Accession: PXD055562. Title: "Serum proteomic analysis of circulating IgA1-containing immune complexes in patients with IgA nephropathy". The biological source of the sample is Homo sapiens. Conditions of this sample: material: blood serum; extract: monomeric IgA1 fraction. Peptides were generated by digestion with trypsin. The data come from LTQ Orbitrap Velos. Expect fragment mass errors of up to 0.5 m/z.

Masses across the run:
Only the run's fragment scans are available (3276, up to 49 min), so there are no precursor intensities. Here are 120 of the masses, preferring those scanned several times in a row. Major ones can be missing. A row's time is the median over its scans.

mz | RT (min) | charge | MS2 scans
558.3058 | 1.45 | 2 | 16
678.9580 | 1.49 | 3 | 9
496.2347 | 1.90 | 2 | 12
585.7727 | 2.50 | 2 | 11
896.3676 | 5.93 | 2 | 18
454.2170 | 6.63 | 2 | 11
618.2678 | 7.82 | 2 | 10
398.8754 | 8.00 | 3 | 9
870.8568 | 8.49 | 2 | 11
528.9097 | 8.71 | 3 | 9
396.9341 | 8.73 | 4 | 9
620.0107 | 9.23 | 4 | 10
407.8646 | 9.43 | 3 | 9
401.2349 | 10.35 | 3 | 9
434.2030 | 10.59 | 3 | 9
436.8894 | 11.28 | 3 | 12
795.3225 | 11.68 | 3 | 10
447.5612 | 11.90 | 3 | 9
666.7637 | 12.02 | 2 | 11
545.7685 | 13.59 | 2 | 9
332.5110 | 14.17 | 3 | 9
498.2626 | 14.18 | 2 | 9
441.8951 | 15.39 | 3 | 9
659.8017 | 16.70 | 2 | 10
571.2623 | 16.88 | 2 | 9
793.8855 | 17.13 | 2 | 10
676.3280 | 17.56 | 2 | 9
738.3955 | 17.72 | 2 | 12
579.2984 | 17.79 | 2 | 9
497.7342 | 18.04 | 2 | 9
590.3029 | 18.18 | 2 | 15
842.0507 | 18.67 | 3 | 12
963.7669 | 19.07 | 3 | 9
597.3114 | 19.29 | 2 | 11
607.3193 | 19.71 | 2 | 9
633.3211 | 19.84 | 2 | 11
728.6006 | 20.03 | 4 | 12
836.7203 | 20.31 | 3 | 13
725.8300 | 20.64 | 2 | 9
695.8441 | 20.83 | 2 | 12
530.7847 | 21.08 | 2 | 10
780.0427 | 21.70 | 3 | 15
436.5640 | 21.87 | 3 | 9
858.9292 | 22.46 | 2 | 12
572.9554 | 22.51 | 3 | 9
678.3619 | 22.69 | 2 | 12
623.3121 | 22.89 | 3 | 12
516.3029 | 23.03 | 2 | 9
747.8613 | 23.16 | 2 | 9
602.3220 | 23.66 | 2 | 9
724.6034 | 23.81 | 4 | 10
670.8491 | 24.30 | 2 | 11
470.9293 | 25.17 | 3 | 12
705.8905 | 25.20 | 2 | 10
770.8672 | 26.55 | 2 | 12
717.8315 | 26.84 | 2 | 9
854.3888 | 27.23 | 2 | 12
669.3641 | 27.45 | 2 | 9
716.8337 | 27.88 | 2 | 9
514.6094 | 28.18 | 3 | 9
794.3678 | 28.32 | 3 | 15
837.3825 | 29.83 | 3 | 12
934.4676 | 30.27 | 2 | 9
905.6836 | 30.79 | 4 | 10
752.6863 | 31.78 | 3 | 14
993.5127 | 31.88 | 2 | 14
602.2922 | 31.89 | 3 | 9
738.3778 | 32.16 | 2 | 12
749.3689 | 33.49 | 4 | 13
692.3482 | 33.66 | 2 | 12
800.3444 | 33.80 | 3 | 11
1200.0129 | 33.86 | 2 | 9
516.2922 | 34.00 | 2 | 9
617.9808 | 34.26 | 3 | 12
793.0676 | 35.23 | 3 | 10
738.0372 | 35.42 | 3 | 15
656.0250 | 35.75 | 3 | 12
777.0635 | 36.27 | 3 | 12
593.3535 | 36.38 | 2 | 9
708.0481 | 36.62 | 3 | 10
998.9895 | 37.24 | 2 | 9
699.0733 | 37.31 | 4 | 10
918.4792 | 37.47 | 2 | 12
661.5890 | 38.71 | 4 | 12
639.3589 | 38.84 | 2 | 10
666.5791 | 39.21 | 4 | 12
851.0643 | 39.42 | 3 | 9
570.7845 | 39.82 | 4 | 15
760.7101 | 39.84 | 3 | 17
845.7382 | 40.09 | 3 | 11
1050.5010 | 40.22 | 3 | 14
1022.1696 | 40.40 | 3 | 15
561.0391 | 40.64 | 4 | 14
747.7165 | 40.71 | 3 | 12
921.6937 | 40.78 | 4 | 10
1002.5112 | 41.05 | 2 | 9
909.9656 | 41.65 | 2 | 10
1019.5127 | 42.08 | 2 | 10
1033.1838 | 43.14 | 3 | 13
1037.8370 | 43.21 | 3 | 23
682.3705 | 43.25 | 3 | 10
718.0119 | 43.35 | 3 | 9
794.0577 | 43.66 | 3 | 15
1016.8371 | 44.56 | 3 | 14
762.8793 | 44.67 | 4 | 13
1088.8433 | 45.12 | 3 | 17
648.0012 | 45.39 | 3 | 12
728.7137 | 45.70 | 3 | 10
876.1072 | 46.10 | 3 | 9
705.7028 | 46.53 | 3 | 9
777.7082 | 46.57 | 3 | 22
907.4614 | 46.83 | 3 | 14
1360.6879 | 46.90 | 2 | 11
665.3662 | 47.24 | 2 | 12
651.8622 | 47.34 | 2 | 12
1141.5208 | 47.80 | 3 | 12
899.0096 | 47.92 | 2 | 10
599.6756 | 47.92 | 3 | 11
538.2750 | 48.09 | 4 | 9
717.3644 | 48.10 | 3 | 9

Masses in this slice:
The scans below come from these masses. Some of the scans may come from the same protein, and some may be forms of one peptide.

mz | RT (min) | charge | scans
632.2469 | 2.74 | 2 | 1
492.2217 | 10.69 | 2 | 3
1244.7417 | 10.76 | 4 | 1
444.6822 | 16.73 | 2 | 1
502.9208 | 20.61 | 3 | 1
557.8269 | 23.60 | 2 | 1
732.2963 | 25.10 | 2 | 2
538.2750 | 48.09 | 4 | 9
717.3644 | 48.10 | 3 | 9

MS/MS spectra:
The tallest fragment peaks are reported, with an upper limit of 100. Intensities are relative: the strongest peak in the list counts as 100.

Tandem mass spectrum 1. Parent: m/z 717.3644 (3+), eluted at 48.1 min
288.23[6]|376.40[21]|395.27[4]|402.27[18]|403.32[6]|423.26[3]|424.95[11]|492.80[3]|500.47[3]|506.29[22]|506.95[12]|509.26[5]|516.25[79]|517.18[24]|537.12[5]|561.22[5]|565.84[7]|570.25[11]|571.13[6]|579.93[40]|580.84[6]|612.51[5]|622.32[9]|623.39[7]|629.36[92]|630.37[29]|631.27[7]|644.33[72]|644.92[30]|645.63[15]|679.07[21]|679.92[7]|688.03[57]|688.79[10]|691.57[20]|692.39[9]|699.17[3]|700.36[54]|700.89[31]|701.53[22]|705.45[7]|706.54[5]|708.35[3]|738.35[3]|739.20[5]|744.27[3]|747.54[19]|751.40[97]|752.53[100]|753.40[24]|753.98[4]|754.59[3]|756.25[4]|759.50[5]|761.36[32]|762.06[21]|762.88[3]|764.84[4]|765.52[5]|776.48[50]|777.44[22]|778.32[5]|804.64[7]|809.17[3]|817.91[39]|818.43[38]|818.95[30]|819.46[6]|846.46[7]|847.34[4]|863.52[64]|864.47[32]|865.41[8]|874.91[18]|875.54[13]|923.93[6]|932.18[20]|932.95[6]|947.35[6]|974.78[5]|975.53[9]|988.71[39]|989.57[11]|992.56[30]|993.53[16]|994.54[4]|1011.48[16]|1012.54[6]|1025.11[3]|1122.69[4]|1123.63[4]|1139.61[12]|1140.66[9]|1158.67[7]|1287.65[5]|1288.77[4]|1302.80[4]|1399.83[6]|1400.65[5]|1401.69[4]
Best candidate: FQTIPLYYIEDHNGRQR
Confidence: probable
Source protein: Ribosome biogenesis protein BMS1 homolog (BMS1, Q14692)
What each peak is: 506.29 y8 2+, 516.25 y4, 517.18 y4 isotope, 570.25 b9 2+ or b5-NH3, 644.33 y10 2+, 700.36 b6, 761.36 b12 2+, 817.91 b13 2+, 863.52 b7, 864.47 b7 isotope, 988.71 b16 2+, 1011.48 y8, 1012.54 y8 isotope, 1139.61 b9, 1140.66 b9 isotope, 1287.65 y10, 1288.77 y10 isotope

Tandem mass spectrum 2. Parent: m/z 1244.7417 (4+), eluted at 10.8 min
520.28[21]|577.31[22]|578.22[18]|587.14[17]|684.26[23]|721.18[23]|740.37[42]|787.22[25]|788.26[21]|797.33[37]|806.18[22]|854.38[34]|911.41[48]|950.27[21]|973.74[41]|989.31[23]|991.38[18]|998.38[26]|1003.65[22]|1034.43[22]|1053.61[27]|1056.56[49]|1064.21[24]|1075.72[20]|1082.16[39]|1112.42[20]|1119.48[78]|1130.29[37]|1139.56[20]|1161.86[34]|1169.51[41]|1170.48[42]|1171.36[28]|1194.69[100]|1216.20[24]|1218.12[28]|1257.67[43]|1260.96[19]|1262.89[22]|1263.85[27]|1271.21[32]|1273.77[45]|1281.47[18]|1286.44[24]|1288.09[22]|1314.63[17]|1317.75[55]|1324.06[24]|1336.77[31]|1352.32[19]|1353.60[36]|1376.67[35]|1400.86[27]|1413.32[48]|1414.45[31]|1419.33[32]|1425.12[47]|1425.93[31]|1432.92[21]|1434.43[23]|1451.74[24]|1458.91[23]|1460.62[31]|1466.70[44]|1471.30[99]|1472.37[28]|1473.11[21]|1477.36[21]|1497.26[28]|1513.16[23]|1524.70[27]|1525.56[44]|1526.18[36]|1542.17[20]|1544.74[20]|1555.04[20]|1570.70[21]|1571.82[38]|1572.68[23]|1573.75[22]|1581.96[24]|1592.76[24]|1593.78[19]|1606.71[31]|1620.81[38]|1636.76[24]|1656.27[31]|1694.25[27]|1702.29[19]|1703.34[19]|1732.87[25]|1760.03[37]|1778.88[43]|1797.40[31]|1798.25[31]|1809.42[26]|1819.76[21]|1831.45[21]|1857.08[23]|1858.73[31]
Best candidate: SYGMYEDYENEQYGEYEGDEEEDMGKEDYDDFTKELNQYR
Confidence: probable
Source protein: Zinc finger CCCH domain-containing protein 4 (ZC3H4, Q9UPT8)
What each peak is: 950.27 y7, 991.38 b8-H2O, 1413.32 b23 2+ or y23 2+, 1858.73 b15

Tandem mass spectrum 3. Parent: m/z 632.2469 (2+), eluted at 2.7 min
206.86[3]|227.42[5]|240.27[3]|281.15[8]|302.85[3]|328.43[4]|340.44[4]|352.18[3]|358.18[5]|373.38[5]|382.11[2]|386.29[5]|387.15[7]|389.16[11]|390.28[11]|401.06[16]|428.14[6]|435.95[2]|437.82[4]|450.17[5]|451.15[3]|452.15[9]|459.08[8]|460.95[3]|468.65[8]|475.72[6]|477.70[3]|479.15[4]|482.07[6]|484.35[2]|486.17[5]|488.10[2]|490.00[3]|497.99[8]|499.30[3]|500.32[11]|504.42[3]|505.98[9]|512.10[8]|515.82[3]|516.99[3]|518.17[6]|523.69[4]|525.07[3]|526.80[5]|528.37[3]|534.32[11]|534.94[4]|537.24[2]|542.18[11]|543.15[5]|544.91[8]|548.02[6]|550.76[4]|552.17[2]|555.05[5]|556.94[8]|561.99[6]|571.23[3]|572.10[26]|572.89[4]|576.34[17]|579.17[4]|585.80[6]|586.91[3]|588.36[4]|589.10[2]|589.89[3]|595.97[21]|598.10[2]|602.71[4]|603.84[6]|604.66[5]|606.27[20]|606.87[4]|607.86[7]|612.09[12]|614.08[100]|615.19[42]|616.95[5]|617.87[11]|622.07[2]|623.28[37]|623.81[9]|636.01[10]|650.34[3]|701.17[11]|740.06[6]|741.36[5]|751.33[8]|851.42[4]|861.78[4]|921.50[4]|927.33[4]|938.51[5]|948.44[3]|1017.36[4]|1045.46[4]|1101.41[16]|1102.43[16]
Best candidate: GGGGGGYGSGGSSYGS
Confidence: confident
Source protein: Keratin, type II cytoskeletal 1 (KRT1, P04264) (or a close relative)
What each peak is: 482.07 y5-H2O, 488.10 b7-H2O, 500.32 y5, 505.98 b7, 556.94 y6, 595.97 y7-H2O, 614.08 y7, 615.19 y7 isotope, 623.28 parent-H2O 2+, 701.17 y8, 1017.36 y12-H2O, 1101.41 b14

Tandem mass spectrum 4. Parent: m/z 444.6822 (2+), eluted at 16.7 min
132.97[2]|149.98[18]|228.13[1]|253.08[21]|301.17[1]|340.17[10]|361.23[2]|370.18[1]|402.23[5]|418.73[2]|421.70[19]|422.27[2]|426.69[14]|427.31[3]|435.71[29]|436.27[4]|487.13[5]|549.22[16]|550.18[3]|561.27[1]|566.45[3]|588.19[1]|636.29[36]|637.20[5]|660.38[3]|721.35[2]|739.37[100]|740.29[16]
Best candidate: KGDTFSCM
Confidence: confident
Source protein: Immunoglobulin heavy constant alpha 1 (IGHA1, P01876)
What each peak is: 149.98 y1, 253.08 y2, 301.17 b3, 340.17 y3, 402.23 b4, 435.71 parent-H2O 2+, 487.13 y4, 549.22 b5, 550.18 b5 isotope, 588.19 y5, 636.29 b6, 637.20 b6 isotope, 721.35 b7-H2O, 739.37 b7, 740.29 b7 isotope

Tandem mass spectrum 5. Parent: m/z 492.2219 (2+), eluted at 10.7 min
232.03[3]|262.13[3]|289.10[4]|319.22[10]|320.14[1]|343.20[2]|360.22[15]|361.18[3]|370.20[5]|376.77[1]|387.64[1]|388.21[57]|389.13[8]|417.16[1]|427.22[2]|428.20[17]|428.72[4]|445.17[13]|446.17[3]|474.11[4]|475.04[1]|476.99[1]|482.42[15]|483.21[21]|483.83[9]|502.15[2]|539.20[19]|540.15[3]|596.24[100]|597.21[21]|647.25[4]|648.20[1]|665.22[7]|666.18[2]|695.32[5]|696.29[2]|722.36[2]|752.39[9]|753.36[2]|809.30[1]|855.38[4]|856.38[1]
Best candidate: GACGVGGYGSR
Confidence: confident
Source protein: Keratin, type II cytoskeletal 5 (KRT5, P13647) (or a close relative)
What each peak is: 232.03 b3, 262.13 y2, 289.10 b4, 319.22 y3, 360.22 a5, 370.20 b5-H2O, 388.21 b5, 389.13 b5 isotope, 427.22 b6-H2O, 428.20 y9 2+, 445.17 b6, 446.17 b6 isotope, 474.11 a7, 483.21 parent-H2O 2+, 502.15 b7, 539.20 y5, 540.15 y5 isotope, 596.24 y6, 597.21 y6 isotope, 647.25 b8-H2O, 648.20 b8-H2O isotope, 665.22 b8, 666.18 b8 isotope, 695.32 y7, 696.29 y7 isotope, 722.36 b9, 752.39 y8, 753.36 y8 isotope, 809.30 b10, 855.38 y9, 856.38 y9 isotope

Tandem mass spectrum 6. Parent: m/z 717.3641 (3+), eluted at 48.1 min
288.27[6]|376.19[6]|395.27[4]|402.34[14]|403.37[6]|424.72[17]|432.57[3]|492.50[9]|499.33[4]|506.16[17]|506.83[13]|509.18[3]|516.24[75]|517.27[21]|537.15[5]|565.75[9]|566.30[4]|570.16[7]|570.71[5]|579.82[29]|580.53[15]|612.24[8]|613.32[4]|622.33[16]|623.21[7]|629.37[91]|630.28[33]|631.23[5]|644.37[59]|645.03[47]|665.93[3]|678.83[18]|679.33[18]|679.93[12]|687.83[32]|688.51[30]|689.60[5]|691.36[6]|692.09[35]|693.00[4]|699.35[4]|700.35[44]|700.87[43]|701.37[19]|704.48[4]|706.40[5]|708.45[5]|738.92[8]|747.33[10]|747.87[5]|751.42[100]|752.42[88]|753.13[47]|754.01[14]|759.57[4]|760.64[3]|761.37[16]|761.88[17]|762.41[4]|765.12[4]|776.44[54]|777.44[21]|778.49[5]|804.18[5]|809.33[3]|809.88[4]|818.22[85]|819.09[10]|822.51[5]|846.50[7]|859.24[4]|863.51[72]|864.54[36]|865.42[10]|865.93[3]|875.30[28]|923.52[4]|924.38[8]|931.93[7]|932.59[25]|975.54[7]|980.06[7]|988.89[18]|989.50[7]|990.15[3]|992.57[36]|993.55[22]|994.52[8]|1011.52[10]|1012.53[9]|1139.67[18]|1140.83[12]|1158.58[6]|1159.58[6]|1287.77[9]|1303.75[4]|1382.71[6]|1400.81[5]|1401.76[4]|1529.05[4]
Same precursor as scan 1 and at about the same time. Recurring here: scan 1's b9, b12 2+, b13 2+, b16 2+, y4, y8, y8 2+ and y10 2+.
Best candidate: FQTIPLYYIEDHNGRQR
Confidence: probable
Source protein: Ribosome biogenesis protein BMS1 homolog (BMS1, Q14692)
What each peak is: 499.33 y4-NH3, 506.16 y8 2+, 516.24 y4, 517.27 y4 isotope, 630.28 y5, 631.23 y5 isotope, 644.37 y10 2+, 692.09 b11 2+, 700.35 b6, 761.37 b12 2+, 818.22 b13 2+, 863.51 b7, 864.54 b7 isotope, 924.38 b15 2+, 988.89 b16 2+, 1011.52 y8, 1139.67 b9, 1140.83 b9 isotope

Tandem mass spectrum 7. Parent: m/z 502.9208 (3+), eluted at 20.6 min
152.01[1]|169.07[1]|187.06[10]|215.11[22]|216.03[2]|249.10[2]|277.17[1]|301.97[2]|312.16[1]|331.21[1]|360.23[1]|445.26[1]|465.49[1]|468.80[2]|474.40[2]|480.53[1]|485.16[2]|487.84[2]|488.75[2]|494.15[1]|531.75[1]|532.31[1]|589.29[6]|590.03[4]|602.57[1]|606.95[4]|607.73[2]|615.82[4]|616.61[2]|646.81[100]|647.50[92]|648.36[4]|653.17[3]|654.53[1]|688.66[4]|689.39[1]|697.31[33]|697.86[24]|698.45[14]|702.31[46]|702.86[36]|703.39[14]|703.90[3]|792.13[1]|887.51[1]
Best candidate: NSEAASETQTKGKR
Confidence: probable
Source protein: Sperm-associated antigen 1 (SPAG1, Q07617)
What each peak is: 474.40 y8 2+, 589.29 y5, 653.17 y12 2+, 697.31 y13 2+

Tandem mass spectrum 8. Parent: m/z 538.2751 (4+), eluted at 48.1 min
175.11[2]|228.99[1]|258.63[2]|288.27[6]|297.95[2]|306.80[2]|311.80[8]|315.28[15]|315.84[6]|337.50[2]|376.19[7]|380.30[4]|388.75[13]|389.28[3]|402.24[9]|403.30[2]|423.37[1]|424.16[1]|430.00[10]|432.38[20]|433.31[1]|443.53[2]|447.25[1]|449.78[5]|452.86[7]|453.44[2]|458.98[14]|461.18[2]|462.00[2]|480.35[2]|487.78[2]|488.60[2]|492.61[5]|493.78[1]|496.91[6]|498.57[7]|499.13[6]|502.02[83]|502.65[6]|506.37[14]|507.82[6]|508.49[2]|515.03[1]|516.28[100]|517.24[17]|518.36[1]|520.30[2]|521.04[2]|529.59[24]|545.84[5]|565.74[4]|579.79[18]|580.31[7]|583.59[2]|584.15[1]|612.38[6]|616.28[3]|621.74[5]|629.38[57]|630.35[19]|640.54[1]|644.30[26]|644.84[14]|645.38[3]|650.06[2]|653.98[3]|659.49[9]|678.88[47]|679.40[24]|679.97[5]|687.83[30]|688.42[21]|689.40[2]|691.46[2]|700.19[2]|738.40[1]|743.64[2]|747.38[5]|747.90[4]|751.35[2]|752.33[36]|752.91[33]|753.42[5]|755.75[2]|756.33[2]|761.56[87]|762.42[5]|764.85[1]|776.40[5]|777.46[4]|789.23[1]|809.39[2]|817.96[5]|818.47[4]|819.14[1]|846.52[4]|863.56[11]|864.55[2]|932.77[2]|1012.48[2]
Same neutral mass as scan 1, at another charge and at about the same time. Shared peaks include that scan's b7, b13 2+, y4, y8 2+ and y10 2+.
Best candidate: FQTIPLYYIEDHNGRQR
Confidence: probable
Source protein: Ribosome biogenesis protein BMS1 homolog (BMS1, Q14692)
What each peak is: 430.00 y10 3+, 432.38 b7 2+, 458.98 y3, 506.37 y8 2+, 516.28 y4, 517.24 y4 isotope, 644.30 y10 2+, 659.49 b16 3+, 752.33 b12-H2O 2+ or b12-NH3 2+, 817.96 b13 2+, 863.56 b7, 864.55 b7 isotope

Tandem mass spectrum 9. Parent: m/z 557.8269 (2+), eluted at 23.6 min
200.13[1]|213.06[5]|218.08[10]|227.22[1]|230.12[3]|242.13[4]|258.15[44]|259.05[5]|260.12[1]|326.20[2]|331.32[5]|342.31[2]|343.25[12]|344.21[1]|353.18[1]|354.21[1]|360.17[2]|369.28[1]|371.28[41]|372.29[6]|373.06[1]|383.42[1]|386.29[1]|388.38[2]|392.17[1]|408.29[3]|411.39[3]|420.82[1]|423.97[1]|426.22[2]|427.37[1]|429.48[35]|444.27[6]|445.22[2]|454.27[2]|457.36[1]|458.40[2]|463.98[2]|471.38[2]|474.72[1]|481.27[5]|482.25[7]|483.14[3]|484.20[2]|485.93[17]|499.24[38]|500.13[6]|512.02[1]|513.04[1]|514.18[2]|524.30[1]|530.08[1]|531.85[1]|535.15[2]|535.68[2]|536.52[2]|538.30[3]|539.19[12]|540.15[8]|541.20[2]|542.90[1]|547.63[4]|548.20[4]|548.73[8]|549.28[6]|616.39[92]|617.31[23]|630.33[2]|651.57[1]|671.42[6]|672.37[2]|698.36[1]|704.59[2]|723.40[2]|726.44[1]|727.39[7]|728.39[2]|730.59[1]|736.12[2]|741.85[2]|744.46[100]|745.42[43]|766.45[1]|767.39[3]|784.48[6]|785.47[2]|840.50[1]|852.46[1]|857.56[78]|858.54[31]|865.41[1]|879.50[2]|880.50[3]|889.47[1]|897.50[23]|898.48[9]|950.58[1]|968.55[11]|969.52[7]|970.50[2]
Best candidate: EQLIDQKLK
Confidence: confident
Source protein: Laminin subunit gamma-1 (LAMC1, P11047)
What each peak is: 230.12 a2, 242.13 y2-H2O, 258.15 b2, 343.25 a3, 371.28 b3, 372.29 b3 isotope, 429.48 y7 2+, 727.39 b6, 728.39 b6 isotope, 744.46 y6, 745.42 y6 isotope, 857.56 y7, 858.54 y7 isotope, 968.55 b8, 969.52 b8 isotope

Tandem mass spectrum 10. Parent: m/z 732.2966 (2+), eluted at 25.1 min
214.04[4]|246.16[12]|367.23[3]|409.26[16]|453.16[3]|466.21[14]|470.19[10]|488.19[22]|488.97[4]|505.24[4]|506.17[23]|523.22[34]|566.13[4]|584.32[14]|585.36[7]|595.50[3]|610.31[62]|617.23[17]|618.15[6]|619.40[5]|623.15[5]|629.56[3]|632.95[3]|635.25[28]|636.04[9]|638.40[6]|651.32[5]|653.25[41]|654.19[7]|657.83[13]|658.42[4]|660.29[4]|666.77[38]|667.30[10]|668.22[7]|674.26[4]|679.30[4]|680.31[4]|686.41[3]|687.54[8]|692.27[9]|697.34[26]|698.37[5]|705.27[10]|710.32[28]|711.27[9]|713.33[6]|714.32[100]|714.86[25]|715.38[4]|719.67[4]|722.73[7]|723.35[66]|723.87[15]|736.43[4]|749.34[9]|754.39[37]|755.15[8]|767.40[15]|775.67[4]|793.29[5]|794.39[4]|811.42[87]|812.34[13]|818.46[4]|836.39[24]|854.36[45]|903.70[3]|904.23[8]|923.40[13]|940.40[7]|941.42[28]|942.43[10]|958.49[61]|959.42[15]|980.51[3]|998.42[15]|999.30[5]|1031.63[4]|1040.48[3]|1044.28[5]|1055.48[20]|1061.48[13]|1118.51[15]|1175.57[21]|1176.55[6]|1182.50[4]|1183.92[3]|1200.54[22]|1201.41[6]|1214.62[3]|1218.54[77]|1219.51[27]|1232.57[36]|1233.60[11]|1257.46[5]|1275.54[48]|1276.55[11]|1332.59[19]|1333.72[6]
Best candidate: GSSGGGCFGGSSGGYGGL
Confidence: confident
Source protein: Keratin, type I cytoskeletal 10 (KRT10, P13645) (or a close relative)
What each peak is: 214.04 b3-H2O, 246.16 y3, 409.26 y4, 466.21 y5, 488.19 b7-H2O, 505.24 y6-H2O, 506.17 b7, 523.22 y6, 610.31 y7, 635.25 b8-H2O, 653.25 b8, 654.19 b8 isotope, 679.30 y8-H2O, 680.31 y8-NH3, 692.27 b9-H2O, 697.34 y8, 698.37 y8 isotope, 710.32 b9, 711.27 b9 isotope, 723.35 parent-H2O 2+, 736.43 y9-H2O, 749.34 b10-H2O, 754.39 y9, 767.40 b10, 811.42 y10, 812.34 y10 isotope, 836.39 b11-H2O, 854.36 b11, 923.40 b12-H2O, 940.40 y11-H2O, 941.42 b12, 942.43 b12 isotope, 958.49 y11, 959.42 y11 isotope, 980.51 b13-H2O, 998.42 b13, 999.30 b13 isotope, 1055.48 b14, 1061.48 y12, 1118.51 y13, 1175.57 y14, 1176.55 y14 isotope, 1200.54 b15-H2O, 1201.41 b15-H2O isotope, 1214.62 y15-H2O, 1218.54 b15, 1219.51 b15 isotope, 1232.57 y15, 1233.60 y15 isotope, 1257.46 b16-H2O, 1275.54 b16, 1276.55 b16 isotope, 1332.59 b17, 1333.72 b17 isotope

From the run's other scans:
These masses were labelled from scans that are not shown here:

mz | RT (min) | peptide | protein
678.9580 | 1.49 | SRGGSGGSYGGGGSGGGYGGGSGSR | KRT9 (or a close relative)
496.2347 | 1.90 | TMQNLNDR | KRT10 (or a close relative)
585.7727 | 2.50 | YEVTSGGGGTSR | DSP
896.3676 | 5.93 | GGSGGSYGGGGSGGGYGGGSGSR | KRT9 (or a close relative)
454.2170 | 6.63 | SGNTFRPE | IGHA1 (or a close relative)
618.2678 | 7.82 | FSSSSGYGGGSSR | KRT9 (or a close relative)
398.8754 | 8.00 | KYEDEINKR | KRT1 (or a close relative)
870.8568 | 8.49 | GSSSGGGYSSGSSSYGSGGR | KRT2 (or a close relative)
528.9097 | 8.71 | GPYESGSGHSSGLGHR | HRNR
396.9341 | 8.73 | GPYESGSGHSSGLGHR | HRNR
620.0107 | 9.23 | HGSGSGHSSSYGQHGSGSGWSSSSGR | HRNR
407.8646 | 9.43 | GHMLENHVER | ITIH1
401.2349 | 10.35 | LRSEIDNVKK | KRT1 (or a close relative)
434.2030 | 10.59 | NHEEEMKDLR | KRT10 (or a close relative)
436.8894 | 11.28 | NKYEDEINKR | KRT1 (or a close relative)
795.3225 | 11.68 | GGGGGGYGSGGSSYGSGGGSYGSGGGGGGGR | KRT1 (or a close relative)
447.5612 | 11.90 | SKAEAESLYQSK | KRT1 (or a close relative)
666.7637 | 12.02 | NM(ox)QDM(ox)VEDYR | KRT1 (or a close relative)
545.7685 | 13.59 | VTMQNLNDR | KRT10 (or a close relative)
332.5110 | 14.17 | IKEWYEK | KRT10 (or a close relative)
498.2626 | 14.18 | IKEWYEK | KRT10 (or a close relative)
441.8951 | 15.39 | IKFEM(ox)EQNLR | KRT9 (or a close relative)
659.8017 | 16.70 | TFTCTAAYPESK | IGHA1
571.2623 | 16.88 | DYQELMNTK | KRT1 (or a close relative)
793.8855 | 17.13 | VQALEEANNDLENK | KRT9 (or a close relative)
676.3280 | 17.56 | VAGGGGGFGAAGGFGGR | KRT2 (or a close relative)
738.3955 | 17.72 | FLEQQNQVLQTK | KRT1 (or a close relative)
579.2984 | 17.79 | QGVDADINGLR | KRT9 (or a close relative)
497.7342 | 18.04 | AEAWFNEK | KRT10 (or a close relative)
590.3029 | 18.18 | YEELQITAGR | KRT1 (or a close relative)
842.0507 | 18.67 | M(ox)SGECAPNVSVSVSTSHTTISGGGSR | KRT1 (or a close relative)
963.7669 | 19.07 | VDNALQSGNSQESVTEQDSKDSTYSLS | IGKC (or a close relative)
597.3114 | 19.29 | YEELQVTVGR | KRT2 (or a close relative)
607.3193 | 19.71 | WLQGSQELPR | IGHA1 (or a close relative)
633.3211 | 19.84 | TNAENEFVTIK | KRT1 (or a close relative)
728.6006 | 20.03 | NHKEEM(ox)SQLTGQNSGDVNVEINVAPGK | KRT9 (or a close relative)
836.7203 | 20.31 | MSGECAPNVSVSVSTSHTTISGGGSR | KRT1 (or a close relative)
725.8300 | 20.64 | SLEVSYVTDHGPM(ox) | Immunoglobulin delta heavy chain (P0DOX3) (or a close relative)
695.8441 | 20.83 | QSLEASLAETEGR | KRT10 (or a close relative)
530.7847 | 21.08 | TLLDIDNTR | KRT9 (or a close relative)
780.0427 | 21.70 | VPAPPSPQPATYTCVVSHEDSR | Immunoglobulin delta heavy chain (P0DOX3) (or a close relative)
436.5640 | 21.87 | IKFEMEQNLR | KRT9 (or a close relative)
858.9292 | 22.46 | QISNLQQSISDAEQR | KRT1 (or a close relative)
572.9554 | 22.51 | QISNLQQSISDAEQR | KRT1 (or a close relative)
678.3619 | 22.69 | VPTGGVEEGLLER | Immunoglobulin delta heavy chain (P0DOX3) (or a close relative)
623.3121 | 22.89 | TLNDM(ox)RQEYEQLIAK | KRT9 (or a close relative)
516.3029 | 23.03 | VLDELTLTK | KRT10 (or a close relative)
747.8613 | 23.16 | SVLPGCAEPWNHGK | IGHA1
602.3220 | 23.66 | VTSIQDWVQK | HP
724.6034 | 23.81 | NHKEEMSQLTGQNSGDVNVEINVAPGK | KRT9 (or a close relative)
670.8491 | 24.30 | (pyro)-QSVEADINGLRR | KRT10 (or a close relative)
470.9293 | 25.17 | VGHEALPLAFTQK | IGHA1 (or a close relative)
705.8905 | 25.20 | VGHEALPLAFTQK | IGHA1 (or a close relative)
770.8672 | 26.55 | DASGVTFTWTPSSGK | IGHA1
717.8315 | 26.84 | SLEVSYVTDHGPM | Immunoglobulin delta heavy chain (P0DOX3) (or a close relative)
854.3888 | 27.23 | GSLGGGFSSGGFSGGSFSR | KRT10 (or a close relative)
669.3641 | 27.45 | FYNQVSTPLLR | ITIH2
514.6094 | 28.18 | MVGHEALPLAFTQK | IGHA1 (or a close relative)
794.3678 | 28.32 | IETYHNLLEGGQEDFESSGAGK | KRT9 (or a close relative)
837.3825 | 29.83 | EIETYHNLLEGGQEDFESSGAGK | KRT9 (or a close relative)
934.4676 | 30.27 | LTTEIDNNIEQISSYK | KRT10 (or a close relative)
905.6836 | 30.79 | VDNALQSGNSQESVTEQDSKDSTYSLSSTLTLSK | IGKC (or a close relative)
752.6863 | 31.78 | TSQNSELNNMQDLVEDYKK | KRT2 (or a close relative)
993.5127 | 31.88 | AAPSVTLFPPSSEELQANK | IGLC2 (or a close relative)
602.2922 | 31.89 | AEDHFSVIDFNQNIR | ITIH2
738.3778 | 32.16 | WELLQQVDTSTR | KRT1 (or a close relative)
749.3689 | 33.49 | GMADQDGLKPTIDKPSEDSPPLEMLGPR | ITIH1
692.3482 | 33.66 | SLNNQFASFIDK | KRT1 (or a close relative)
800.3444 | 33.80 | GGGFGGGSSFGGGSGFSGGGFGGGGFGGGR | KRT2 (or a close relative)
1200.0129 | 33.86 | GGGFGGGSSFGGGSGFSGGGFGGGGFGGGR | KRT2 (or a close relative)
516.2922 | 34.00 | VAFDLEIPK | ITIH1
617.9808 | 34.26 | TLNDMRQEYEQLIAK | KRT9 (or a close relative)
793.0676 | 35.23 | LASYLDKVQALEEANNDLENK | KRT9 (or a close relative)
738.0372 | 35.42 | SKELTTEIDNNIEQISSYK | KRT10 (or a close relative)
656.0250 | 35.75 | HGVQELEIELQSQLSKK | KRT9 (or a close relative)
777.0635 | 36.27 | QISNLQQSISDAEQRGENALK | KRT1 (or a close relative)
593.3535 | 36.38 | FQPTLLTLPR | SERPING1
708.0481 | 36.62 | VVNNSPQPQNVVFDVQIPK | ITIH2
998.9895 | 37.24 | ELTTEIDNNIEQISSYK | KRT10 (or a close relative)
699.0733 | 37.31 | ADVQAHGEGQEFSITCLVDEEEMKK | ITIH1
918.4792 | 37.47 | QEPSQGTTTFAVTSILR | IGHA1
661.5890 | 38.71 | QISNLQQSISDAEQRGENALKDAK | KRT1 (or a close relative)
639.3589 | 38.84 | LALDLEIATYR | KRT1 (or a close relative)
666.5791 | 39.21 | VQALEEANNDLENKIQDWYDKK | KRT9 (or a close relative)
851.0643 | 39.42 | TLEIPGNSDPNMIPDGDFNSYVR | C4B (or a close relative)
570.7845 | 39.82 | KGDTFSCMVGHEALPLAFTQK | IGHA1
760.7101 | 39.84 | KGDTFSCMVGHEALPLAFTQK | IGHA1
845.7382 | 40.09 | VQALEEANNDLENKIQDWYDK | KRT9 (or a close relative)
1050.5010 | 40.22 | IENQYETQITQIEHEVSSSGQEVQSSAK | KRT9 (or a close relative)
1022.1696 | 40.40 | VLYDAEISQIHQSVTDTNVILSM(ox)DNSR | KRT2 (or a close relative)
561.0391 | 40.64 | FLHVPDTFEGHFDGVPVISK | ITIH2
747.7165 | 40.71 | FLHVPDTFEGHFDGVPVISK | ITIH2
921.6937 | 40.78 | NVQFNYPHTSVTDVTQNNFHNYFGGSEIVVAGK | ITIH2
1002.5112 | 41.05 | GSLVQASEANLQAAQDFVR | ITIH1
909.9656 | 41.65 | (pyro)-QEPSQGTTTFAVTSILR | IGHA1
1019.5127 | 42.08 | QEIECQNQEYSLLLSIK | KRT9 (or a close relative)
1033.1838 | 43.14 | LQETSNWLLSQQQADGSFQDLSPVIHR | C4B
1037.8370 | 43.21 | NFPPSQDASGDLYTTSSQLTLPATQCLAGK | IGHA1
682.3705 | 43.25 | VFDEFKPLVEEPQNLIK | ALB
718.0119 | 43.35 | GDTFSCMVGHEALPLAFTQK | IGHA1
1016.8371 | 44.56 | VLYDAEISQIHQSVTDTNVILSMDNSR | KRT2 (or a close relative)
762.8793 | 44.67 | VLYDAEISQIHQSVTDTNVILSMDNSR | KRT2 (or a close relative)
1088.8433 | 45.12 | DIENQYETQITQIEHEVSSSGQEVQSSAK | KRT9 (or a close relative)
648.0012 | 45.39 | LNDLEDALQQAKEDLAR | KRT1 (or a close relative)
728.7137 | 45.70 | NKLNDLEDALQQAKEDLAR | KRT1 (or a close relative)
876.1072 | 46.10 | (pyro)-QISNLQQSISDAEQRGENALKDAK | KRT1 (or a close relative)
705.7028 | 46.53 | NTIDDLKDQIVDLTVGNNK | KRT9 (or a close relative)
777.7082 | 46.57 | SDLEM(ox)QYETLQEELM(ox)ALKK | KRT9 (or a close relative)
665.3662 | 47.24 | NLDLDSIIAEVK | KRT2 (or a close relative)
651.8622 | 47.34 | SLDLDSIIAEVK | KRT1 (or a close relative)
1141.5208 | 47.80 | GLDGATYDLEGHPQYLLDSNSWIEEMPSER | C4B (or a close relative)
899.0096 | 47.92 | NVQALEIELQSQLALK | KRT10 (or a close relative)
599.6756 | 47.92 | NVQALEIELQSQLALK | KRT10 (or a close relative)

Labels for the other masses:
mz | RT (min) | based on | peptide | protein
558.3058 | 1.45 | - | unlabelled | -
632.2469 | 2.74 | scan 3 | GGGGGGYGSGGSSYGS | KRT1 (or a close relative)
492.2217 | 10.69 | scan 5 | GACGVGGYGSR | KRT5 (or a close relative)
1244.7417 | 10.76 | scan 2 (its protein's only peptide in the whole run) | SYGMYEDYENEQYGEYEGDEEEDMGKEDYDDFTKELNQYR | ZC3H4 (rests on one peptide)
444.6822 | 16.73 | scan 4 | KGDTFSCM | IGHA1
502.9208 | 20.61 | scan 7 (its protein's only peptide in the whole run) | NSEAASETQTKGKR | SPAG1 (rests on one peptide)
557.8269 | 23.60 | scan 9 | EQLIDQKLK | LAMC1
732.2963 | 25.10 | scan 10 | GSSGGGCFGGSSGGYGGL | KRT10 (or a close relative)
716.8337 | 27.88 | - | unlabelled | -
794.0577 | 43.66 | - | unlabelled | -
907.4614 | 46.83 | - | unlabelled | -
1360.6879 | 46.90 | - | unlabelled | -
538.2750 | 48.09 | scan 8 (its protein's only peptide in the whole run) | FQTIPLYYIEDHNGRQR | BMS1 (rests on one peptide)
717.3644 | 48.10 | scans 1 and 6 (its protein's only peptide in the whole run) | FQTIPLYYIEDHNGRQR | BMS1 (rests on one peptide)